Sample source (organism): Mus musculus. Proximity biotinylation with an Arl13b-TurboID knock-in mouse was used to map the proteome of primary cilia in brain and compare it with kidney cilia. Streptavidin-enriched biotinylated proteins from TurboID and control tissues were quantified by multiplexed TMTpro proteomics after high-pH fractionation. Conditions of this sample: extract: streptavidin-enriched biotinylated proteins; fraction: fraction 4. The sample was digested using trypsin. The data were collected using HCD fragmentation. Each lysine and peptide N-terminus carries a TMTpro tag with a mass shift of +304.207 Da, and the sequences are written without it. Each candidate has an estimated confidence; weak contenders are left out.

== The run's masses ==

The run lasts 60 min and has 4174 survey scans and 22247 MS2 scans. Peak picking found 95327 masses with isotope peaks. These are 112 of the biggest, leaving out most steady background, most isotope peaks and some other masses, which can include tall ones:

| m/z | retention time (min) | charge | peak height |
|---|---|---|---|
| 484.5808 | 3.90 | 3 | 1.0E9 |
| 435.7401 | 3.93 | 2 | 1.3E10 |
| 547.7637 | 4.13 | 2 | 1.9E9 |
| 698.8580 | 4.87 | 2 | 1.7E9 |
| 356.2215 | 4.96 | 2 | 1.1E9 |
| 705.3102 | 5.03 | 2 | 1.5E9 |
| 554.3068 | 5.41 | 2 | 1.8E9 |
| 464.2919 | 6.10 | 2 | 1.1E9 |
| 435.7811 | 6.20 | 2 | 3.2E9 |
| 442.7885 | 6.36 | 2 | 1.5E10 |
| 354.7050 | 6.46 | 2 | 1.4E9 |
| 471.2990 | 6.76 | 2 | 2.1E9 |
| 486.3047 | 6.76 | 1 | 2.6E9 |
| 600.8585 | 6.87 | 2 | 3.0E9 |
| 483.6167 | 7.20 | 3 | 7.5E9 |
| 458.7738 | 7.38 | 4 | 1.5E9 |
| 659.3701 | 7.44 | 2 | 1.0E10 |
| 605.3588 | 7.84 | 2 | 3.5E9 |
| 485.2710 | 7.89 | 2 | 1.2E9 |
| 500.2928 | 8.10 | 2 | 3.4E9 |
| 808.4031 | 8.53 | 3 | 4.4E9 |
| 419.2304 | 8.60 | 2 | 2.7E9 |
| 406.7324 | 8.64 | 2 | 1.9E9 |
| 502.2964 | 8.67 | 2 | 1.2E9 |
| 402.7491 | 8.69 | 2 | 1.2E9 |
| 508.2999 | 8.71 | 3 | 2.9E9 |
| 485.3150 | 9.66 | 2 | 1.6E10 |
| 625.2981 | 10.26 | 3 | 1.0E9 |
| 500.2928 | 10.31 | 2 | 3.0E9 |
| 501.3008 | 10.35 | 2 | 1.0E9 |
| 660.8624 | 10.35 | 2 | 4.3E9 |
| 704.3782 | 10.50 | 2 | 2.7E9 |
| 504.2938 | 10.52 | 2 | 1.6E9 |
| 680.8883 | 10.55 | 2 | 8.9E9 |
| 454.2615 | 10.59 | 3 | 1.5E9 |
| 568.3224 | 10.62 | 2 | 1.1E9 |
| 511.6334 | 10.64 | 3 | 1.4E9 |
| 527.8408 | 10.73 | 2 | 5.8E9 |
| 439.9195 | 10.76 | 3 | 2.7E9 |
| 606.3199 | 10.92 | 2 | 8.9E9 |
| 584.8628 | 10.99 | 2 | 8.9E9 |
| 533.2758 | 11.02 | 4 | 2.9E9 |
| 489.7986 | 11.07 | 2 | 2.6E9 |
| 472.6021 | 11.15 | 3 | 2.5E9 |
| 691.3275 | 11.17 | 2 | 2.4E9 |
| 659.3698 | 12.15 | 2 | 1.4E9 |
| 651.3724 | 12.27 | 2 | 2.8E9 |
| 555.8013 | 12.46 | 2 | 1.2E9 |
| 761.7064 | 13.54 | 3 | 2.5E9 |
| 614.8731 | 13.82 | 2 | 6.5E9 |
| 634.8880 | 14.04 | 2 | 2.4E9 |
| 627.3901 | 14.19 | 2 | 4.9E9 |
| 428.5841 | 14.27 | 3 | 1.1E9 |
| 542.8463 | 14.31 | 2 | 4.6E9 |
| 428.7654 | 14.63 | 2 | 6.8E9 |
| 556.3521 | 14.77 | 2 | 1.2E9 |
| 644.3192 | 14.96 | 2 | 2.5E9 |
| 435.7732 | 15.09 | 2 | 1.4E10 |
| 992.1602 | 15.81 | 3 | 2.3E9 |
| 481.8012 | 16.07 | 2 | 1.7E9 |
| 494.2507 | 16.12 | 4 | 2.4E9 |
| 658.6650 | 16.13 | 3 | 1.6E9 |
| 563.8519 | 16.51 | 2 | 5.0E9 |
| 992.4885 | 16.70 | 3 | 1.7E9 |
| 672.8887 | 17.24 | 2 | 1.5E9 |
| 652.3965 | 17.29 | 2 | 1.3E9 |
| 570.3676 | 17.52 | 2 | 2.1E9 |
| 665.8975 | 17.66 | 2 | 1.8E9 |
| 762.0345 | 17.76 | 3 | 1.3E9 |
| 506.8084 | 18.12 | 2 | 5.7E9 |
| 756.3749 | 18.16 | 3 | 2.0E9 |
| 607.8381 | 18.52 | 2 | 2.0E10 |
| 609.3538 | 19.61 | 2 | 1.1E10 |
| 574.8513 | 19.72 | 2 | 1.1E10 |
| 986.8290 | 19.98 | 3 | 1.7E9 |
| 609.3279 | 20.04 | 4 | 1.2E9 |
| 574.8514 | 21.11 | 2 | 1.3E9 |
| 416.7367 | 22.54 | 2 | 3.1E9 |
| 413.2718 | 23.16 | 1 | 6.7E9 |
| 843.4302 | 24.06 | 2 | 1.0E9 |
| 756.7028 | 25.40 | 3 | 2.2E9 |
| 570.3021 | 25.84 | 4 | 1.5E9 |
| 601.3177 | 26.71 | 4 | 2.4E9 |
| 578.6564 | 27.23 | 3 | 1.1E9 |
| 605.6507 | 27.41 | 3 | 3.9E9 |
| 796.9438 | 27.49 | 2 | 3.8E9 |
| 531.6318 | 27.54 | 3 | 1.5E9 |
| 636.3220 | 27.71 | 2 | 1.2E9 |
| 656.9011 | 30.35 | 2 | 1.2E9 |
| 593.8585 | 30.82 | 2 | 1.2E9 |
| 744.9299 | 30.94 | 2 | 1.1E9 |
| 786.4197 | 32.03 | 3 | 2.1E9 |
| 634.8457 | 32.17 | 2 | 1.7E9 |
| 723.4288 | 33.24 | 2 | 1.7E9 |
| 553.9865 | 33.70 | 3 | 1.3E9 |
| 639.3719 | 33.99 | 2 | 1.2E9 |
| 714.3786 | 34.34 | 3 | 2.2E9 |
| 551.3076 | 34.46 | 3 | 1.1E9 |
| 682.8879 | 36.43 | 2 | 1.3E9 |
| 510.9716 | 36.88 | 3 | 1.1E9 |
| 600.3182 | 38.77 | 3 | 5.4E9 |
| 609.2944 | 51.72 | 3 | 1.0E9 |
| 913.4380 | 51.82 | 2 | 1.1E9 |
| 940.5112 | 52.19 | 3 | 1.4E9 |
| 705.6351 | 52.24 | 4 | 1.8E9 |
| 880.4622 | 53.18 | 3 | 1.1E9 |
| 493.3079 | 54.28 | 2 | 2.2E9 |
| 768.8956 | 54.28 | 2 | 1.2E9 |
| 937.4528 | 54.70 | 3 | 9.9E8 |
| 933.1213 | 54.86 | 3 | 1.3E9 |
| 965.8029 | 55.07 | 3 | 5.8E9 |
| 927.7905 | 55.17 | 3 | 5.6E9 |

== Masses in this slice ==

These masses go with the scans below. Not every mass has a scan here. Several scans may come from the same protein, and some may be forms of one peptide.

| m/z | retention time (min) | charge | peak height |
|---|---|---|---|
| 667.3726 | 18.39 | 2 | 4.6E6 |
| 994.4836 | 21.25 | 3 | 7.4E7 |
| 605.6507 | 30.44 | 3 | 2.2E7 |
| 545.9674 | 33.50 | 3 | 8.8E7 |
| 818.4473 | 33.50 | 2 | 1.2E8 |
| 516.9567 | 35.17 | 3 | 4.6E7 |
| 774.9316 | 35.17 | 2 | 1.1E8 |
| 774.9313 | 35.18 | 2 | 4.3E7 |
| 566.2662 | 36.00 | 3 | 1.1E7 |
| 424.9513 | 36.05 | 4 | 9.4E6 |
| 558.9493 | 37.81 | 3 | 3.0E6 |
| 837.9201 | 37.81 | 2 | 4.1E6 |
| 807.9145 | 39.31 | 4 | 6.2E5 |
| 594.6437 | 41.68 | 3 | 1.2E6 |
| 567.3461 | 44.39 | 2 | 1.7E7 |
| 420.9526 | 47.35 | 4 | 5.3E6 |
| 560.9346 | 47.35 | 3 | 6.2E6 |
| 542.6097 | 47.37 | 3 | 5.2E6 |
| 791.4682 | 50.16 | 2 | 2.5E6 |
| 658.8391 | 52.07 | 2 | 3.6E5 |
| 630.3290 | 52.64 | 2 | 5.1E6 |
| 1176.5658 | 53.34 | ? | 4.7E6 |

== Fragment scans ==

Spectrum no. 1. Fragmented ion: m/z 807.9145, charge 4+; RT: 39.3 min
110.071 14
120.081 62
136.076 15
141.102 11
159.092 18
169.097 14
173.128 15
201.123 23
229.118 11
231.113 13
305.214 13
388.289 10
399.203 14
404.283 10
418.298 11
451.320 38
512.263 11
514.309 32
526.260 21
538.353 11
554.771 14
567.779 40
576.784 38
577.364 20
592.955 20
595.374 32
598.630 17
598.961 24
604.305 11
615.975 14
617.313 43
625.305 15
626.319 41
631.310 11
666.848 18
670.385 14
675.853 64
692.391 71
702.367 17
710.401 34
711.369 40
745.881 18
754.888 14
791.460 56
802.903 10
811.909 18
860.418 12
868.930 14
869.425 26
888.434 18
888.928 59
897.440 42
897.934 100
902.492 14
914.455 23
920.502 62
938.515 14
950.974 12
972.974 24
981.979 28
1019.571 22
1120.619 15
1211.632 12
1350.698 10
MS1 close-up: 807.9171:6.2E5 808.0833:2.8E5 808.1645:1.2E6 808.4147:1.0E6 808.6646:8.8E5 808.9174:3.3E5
Top hit: unknown

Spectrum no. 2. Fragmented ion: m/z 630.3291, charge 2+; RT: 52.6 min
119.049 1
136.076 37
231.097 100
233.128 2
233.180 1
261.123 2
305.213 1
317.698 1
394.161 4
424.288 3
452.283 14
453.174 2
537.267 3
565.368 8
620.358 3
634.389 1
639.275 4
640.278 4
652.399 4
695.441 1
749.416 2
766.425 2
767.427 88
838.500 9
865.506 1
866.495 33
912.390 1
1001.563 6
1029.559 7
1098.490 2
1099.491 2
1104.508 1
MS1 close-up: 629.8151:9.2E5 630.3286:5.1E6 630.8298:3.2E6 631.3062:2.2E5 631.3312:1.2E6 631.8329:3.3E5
Top hit: FLSDVYPD (prob. 99%)
Assigned peaks: {"231.097": "y2+", "394.161": "y3+", "452.283": "b1+", "565.368": "b2+", "652.399": "b3+", "767.427": "b4+", "866.495": "b5+", "1029.559": "b6+", "634.389": "b3-H2O+", "749.416": "b4-H2O+", "424.288": "a1+", "838.500": "a5+", "1001.563": "a6+", "233.128": "internal YP-CO", "261.123": "internal YP", "136.076": "Imm-Y", "305.213": "cleaved tag"}

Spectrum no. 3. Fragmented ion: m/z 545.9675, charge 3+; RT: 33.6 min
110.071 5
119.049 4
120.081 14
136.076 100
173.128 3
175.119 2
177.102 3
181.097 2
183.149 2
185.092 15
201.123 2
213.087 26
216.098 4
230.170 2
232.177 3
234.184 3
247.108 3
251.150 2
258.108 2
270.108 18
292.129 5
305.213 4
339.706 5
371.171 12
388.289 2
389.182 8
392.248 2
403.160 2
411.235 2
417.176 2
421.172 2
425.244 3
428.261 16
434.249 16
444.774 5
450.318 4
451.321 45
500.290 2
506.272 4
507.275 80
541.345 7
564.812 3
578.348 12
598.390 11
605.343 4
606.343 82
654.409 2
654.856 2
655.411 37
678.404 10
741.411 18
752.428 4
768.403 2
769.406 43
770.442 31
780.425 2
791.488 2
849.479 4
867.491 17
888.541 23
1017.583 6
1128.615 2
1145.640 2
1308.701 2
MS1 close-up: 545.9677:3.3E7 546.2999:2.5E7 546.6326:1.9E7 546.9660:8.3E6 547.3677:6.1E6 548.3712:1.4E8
Top hit: SDVYPDGFK (prob. 99%)
Assigned peaks: {"451.321": "y1+", "598.390": "y2+", "655.411": "y3+", "770.442": "y4+", "867.491": "y5+", "434.249": "y5++", "392.248": "b1+", "507.275": "b2+", "606.343": "b3+", "769.406": "b4+", "752.428": "y4-H2O+", "849.479": "y5-H2O+", "425.244": "y5-H2O++", "578.348": "a3+", "741.411": "a4+", "185.092": "internal PD-CO", "213.087": "internal PD", "270.108": "internal PDG", "417.176": "internal PDGF", "120.081": "Imm-F", "136.076": "Imm-Y", "305.213": "cleaved tag"}

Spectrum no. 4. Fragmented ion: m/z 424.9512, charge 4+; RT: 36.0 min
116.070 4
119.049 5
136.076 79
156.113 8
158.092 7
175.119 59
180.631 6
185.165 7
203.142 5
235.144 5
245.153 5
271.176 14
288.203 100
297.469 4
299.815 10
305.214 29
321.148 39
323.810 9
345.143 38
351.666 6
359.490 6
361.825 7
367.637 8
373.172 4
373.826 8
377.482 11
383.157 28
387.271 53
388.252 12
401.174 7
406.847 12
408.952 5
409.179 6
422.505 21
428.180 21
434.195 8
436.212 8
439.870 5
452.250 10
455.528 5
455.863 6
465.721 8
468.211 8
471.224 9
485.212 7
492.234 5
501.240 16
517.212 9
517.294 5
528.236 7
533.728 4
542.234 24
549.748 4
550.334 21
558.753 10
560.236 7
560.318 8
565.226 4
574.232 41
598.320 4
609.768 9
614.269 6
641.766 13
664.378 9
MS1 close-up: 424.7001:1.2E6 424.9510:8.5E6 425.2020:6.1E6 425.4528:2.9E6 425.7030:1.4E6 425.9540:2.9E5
Top hit: M[Oxidation]EDALDNYVIR, carrying a calcium ion in place of two protons (+37.947 Da) at an undetermined site (prob. 90%)
Assigned peaks: {"175.119": "y1+", "288.203": "y2+", "387.271": "y3+", "550.334": "y4+", "664.378": "y5+", "409.179": "y6++", "465.721": "y7++", "501.240": "y8++", "558.753": "y9++", "452.250": "b1+", "158.092": "y1-NH3+", "271.176": "y2-NH3+", "492.234": "y8-H2O++", "549.748": "y9-H2O++", "614.269": "y10-H2O++", "517.294": "b2-CH4SO+", "408.952": "precursor-CH4SO++++", "136.076": "Imm-Y", "305.214": "cleaved tag"}

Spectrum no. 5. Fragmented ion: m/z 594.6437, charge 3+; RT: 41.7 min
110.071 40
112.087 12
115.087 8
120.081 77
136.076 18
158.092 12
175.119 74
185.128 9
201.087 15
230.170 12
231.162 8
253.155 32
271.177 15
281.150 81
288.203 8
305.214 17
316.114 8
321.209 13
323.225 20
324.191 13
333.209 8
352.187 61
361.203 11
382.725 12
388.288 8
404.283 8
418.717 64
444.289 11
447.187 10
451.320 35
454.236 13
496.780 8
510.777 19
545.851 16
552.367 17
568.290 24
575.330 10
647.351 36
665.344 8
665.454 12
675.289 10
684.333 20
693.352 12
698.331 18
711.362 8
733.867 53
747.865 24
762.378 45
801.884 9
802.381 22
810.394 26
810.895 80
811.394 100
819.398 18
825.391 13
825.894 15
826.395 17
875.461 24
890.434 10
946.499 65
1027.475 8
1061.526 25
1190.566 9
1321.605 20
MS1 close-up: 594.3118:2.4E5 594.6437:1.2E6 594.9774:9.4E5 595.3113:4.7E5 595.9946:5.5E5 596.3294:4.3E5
Top hit: RMEDALDN[Ammonia-loss]YVIR (prob. 75%)
Assigned peaks: {"175.119": "y1+", "288.203": "y2+", "647.351": "y5+", "762.378": "y6+", "875.461": "y7+", "946.499": "y8+", "1061.526": "y9+", "1190.566": "y10+", "1321.605": "y11+", "231.162": "b1++", "361.203": "b3++", "418.717": "b4++", "454.236": "b5++", "510.777": "b6++", "568.290": "b7++", "698.331": "b9++", "747.865": "b10++", "158.092": "y1-NH3+", "271.177": "y2-NH3+", "575.330": "b2-NH3+", "819.398": "b4-NH3+", "890.434": "b5-NH3+", "316.114": "internal EDA", "112.087": "Imm-R-NH3", "136.076": "Imm-Y", "305.214": "cleaved tag"}

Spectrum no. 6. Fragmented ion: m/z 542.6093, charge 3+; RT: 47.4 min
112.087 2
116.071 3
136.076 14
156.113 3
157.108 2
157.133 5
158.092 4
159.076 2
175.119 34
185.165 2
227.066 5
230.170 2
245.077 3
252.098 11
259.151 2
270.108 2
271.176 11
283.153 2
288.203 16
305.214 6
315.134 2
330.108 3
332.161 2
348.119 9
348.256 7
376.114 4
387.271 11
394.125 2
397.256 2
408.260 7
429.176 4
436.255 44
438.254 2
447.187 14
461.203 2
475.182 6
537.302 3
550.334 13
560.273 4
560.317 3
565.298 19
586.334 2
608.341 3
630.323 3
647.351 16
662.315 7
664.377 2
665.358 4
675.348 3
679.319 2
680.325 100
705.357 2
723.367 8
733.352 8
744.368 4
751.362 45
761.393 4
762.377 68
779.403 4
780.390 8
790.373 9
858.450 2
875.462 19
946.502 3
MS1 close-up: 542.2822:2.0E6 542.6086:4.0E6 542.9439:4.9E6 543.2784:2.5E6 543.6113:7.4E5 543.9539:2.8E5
Top hit: unidentified

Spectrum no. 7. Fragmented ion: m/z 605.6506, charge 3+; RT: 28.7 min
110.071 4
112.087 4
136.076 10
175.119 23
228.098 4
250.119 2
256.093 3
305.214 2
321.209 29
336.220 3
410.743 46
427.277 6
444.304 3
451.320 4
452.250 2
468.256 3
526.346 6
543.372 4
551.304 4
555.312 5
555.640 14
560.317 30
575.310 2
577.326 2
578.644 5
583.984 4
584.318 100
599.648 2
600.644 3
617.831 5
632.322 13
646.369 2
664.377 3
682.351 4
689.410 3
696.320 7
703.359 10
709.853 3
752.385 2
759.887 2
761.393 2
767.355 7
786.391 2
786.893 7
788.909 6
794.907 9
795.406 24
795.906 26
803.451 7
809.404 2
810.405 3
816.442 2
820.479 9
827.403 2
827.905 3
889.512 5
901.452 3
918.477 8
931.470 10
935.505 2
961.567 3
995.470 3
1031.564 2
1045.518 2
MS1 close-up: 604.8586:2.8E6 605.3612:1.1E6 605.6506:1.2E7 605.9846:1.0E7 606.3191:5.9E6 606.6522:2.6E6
Compared with scan 4, this peptide measures about 118.15 Da heavier. Recurring here: that scan's b1+. Moved by the same mass, divided by the ion's charge: that scan's y6++ to 468.256 (y8++ here), y8++ to 560.317 (y10++ here), y9++ to 617.831 (y11++ here).
Top hit: M[Oxidation]EDALDNYVIRGV (prob. 90%)
Assigned peaks: {"444.304": "y4+", "543.372": "y5+", "820.479": "y7+", "410.743": "y7++", "935.505": "y8+", "468.256": "y8++", "560.317": "y10++", "617.831": "y11++", "682.351": "y12++", "452.250": "b1+", "696.320": "b3+", "767.355": "b4+", "995.470": "b6+", "427.277": "y4-NH3+", "526.346": "y5-NH3+", "689.410": "y6-NH3+", "803.451": "y7-NH3+", "918.477": "y8-NH3+", "1031.564": "y9-NH3+", "551.304": "y10-H2O++", "703.359": "b4-CH4SO+", "1045.518": "b7-CH4SO+", "584.318": "precursor-CH4SO+++", "599.648": "precursor-H2O+++", "112.087": "Imm-R-NH3", "136.076": "Imm-Y"}

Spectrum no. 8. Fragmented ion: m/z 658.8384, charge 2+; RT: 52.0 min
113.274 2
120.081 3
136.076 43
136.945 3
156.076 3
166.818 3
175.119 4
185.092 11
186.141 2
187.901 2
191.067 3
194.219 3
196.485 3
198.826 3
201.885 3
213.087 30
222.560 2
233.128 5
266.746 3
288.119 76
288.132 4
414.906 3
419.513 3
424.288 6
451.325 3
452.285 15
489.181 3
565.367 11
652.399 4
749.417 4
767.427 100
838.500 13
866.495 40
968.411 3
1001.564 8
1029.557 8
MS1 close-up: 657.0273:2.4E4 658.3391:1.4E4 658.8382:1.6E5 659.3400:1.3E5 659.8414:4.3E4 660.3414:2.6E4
Against scan 2, this peptide measures about 57.02 Da heavier. Shared peaks include that scan's b1+, b2+, b3+, b4+, b5+ and b6+. Moved by the same mass: scan 2's y2+ to 288.119 (y3+ here).
Top hit: FLSDVYPDG (prob. 99%)
Assigned peaks: {"191.067": "y2+", "288.119": "y3+", "452.285": "b1+", "565.367": "b2+", "652.399": "b3+", "767.427": "b4+", "866.495": "b5+", "1029.557": "b6+", "749.417": "b4-H2O+", "424.288": "a1+", "838.500": "a5+", "1001.564": "a6+", "185.092": "internal PD-CO", "213.087": "internal PD", "120.081": "Imm-F", "136.076": "Imm-Y"}

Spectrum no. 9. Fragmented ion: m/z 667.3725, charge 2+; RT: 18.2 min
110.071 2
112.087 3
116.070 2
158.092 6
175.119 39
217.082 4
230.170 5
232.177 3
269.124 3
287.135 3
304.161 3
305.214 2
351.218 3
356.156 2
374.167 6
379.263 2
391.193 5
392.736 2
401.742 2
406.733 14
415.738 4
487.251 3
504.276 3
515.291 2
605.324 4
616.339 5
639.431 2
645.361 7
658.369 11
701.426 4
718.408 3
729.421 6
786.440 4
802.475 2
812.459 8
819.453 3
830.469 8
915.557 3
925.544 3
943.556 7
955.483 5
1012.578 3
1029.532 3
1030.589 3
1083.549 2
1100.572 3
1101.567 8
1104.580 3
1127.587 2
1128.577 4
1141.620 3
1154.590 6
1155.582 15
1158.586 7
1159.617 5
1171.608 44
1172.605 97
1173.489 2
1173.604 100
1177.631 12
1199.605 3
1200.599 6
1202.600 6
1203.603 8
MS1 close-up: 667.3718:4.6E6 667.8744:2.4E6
Top hit: GH[Oxidation]TLTLSER (prob. 75%)
Assigned peaks: {"175.119": "y1+", "304.161": "y2+", "391.193": "y3+", "504.276": "y4+", "605.324": "y5+", "718.408": "y6+", "819.453": "y7+", "515.291": "b2+", "616.339": "b3+", "729.421": "b4+", "830.469": "b5+", "415.738": "b5++", "943.556": "b6+", "1030.589": "b7+", "1159.617": "b8+", "158.092": "y1-NH3+", "287.135": "y2-NH3+", "374.167": "y3-NH3+", "487.251": "y4-NH3+", "955.483": "y8-NH3+", "812.459": "b5-H2O+", "406.733": "b5-H2O++", "925.544": "b6-H2O+", "1012.578": "b7-H2O+", "1141.620": "b8-H2O+", "701.426": "a4+", "802.475": "a5+", "915.557": "a6+", "658.369": "precursor-H2O++", "110.071": "Imm-H", "112.087": "Imm-R-NH3", "305.214": "cleaved tag"}

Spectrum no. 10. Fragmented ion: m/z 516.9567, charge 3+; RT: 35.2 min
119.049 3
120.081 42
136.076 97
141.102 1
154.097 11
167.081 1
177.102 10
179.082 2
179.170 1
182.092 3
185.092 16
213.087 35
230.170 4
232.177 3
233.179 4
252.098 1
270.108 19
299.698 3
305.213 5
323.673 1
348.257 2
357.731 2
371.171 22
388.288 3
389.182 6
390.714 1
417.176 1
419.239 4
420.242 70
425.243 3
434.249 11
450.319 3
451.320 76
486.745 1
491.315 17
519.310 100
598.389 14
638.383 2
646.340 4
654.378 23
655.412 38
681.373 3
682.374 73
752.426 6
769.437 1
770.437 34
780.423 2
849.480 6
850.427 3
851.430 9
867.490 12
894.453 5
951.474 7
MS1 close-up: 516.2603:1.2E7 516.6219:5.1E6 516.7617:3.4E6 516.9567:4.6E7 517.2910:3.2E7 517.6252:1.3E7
Compared with scan 3, the neutral mass is about 87.03 Da lighter. The peaks in common include that scan's y1+, y2+, y3+, y4+, y5+ and y5++. Shifted by that mass: that scan's b2+ to 420.242 (b1+ here), b3+ to 519.310 (b2+ here), b4+ to 682.374 (b3+ here).
Top hit: DVYPDGFK (prob. 99%)
Assigned peaks: {"451.320": "y1+", "598.389": "y2+", "299.698": "y2++", "655.412": "y3+", "770.437": "y4+", "867.490": "y5+", "434.249": "y5++", "420.242": "b1+", "519.310": "b2+", "682.374": "b3+", "894.453": "b5+", "951.474": "b6+", "638.383": "y3-NH3+", "752.426": "y4-H2O+", "849.480": "y5-H2O+", "425.243": "y5-H2O++", "491.315": "a2+", "654.378": "a3+", "185.092": "internal PD-CO", "213.087": "internal PD", "270.108": "internal PDG", "417.176": "internal PDGF", "120.081": "Imm-F", "136.076": "Imm-Y", "305.213": "cleaved tag"}

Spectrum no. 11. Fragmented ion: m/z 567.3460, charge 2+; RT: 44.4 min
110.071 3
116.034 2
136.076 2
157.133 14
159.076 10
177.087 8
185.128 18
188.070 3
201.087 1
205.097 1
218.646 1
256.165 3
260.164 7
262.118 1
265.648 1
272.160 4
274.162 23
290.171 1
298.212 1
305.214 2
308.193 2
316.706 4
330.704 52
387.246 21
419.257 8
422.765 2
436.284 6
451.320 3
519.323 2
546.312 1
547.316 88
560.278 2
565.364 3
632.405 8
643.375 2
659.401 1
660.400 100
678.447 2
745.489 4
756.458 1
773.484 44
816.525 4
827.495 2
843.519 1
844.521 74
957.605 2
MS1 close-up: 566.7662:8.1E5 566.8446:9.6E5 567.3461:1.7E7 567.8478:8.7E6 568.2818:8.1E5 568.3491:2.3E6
Top hit: NQLLAIAS (prob. 99%)
Assigned peaks: {"177.087": "y2+", "290.171": "y3+", "419.257": "b1+", "547.316": "b2+", "660.400": "b3+", "773.484": "b4+", "844.521": "b5+", "957.605": "b6+", "159.076": "y2-H2O+", "272.160": "y3-H2O+", "643.375": "b3-NH3+", "756.458": "b4-NH3+", "827.495": "b5-NH3+", "519.323": "a2+", "632.405": "a3+", "745.489": "a4+", "816.525": "a5+", "157.133": "internal LA-CO", "185.128": "internal LA", "256.165": "internal AIA", "298.212": "internal LLA", "305.214": "cleaved tag"}

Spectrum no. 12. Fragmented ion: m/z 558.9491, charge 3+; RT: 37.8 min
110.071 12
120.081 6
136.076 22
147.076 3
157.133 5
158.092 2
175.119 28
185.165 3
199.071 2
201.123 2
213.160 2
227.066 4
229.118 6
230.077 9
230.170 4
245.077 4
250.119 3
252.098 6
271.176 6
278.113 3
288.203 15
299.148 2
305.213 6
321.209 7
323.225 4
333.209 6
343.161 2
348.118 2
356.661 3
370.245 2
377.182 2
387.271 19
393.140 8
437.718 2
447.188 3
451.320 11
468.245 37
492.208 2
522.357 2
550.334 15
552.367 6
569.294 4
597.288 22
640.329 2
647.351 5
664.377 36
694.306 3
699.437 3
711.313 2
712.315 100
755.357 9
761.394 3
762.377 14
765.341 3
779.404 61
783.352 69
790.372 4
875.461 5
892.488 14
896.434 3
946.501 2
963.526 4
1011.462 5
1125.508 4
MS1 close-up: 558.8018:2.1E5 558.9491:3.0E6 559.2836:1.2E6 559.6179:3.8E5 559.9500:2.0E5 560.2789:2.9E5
Relative to scan 4, the neutral mass is about 21.95 Da lighter. Shared peaks include that scan's y1+, y2+, y3+, y4+ and y5+.
Top hit: M[Dioxidation]EDALDNYVIR (prob. 90%)
Assigned peaks: {"175.119": "y1+", "288.203": "y2+", "387.271": "y3+", "550.334": "y4+", "664.377": "y5+", "779.404": "y6+", "892.488": "y7+", "963.526": "y8+", "468.245": "b1+", "597.288": "b2+", "712.315": "b3+", "783.352": "b4+", "896.434": "b5+", "1011.462": "b6+", "1125.508": "b7+", "158.092": "y1-NH3+", "271.176": "y2-NH3+", "370.245": "y3-NH3+", "647.351": "y5-NH3+", "761.394": "y6-H2O+", "762.377": "y6-NH3+", "875.461": "y7-NH3+", "946.501": "y8-NH3+", "694.306": "b3-H2O+", "765.341": "b4-H2O+", "569.294": "a2+", "755.357": "a4+", "185.165": "internal VI-CO", "201.123": "internal LD-CO", "213.160": "internal VI", "227.066": "internal ED-H2O", "229.118": "internal LD", "230.077": "internal DN", "245.077": "internal ED", "250.119": "internal NY-CO", "278.113": "internal NY", "343.161": "internal LDN", "377.182": "internal NYV", "393.140": "internal DNY", "492.208": "internal DNYV", "136.076": "Imm-Y", "305.213": "cleaved tag"}

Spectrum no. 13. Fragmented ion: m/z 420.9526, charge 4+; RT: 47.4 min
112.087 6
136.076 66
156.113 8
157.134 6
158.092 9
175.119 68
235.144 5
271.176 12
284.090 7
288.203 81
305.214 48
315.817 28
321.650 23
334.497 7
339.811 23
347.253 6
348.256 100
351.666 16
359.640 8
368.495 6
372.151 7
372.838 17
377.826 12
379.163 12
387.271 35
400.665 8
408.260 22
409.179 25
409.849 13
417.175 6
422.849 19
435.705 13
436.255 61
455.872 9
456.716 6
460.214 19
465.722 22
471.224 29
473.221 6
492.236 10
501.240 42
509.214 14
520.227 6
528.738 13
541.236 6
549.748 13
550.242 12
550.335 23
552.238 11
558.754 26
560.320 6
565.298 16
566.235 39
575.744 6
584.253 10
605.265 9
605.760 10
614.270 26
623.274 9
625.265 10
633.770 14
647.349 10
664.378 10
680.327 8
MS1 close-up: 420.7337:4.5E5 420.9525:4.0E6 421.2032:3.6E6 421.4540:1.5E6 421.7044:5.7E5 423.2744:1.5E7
Compared with scan 4, this peptide measures about 15.99 Da lighter. Shared peaks include that scan's y2+, y3+, y4+, y5+, y6++, y7++, y8++ and y9++. Moved by the same mass: scan 4's b1+ to 436.255.
Top hit: MEDALDNYVIR with a calcium ion in place of two protons (+37.947 Da); the site is not settled (prob. 90%)
Assigned peaks: {"175.119": "y1+", "288.203": "y2+", "387.271": "y3+", "550.335": "y4+", "664.378": "y5+", "409.179": "y6++", "465.722": "y7++", "501.240": "y8++", "558.754": "y9++", "623.274": "y10++", "436.255": "b1+", "565.298": "b2+", "680.327": "b3+", "158.092": "y1-NH3+", "271.176": "y2-NH3+", "647.349": "y5-NH3+", "400.665": "y6-NH3++", "456.716": "y7-H2O++", "492.236": "y8-H2O++", "549.748": "y9-H2O++", "550.242": "y9-NH3++", "614.270": "y10-H2O++", "408.260": "a1+", "112.087": "Imm-R-NH3", "136.076": "Imm-Y", "305.214": "cleaved tag"}

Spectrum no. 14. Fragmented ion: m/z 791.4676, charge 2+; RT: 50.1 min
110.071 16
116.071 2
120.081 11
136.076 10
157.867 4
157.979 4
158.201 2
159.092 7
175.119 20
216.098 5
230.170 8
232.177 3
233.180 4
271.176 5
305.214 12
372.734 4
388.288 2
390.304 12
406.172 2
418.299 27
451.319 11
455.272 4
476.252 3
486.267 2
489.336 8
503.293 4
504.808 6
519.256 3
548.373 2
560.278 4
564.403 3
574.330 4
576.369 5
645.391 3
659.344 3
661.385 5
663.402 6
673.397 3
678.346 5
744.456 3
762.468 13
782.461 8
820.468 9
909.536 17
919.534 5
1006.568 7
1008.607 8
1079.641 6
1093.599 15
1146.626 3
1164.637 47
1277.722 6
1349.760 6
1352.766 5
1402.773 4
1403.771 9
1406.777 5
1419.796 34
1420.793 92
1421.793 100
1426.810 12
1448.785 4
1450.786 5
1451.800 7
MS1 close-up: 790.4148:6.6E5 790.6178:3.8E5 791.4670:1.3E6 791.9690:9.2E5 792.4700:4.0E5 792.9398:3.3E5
Top hit: IASSVFVASQLR (prob. 99%)
Assigned peaks: {"175.119": "y1+", "503.293": "y4+", "574.330": "y5+", "673.397": "y6+", "820.468": "y7+", "919.534": "y8+", "1006.568": "y9+", "1093.599": "y10+", "1164.637": "y11+", "418.299": "b1+", "489.336": "b2+", "576.369": "b3+", "663.402": "b4+", "762.468": "b5+", "909.536": "b6+", "1008.607": "b7+", "1079.641": "b8+", "271.176": "y2-NH3+", "486.267": "y4-NH3+", "1146.626": "y11-H2O+", "645.391": "b4-H2O+", "744.456": "b5-H2O+", "390.304": "a1+", "548.373": "a3+", "782.461": "precursor-H2O++", "120.081": "Imm-F", "305.214": "cleaved tag"}

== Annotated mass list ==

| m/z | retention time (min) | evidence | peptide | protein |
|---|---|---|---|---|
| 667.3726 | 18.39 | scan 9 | GH[Oxidation]TLTLSER (uncertain) | Pcca, if the peptide is right |
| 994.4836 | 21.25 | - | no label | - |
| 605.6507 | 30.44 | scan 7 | M[Oxidation]EDALDNYVIRGV | Pcca |
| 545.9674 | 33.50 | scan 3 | SDVYPDGFK | Pcca |
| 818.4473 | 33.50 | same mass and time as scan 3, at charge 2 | SDVYPDGFK | Pcca |
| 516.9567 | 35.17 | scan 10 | DVYPDGFK | Pcca |
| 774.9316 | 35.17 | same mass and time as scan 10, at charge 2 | DVYPDGFK | Pcca |
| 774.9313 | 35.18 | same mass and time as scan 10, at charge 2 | DVYPDGFK | Pcca |
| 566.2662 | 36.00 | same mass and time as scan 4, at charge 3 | M[Oxidation]EDALDNYVIR, carrying a calcium ion in place of two protons (+37.947 Da) at an undetermined site | Pcca |
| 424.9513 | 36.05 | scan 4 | M[Oxidation]EDALDNYVIR + a calcium ion in place of two protons (+37.947 Da) (site open) | Pcca |
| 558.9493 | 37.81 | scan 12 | M[Dioxidation]EDALDNYVIR | Pcca |
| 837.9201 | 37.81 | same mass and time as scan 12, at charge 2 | M[Dioxidation]EDALDNYVIR | Pcca |
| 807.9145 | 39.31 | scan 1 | no label | - |
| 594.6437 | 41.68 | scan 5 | RMEDALDN[Ammonia-loss]YVIR (uncertain) | Pcca, if the peptide is right |
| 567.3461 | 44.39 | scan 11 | NQLLAIAS | Pcca |
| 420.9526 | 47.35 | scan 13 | MEDALDNYVIR + a calcium ion in place of two protons (+37.947 Da) (site open) | Pcca |
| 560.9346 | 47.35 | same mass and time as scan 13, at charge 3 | MEDALDNYVIR + a calcium ion in place of two protons (+37.947 Da) (site open) | Pcca |
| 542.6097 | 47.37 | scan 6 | no label | - |
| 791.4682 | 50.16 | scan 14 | IASSVFVASQLR | Pcca |
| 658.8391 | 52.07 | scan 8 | FLSDVYPDG | Pcca |
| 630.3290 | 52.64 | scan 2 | FLSDVYPD | Pcca |
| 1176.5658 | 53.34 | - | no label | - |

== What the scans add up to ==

- Scans 2, 3, 4, 7, 8, 10, 11, 12, 13 and 14: 8 peptides of Propionyl-CoA carboxylase alpha chain, mitochondrial (Pcca, Q91ZA3). These scans cover residues 462-474, 499-509 and 519-535 of its 724 residues. Scans 5 and 9 may belong here too.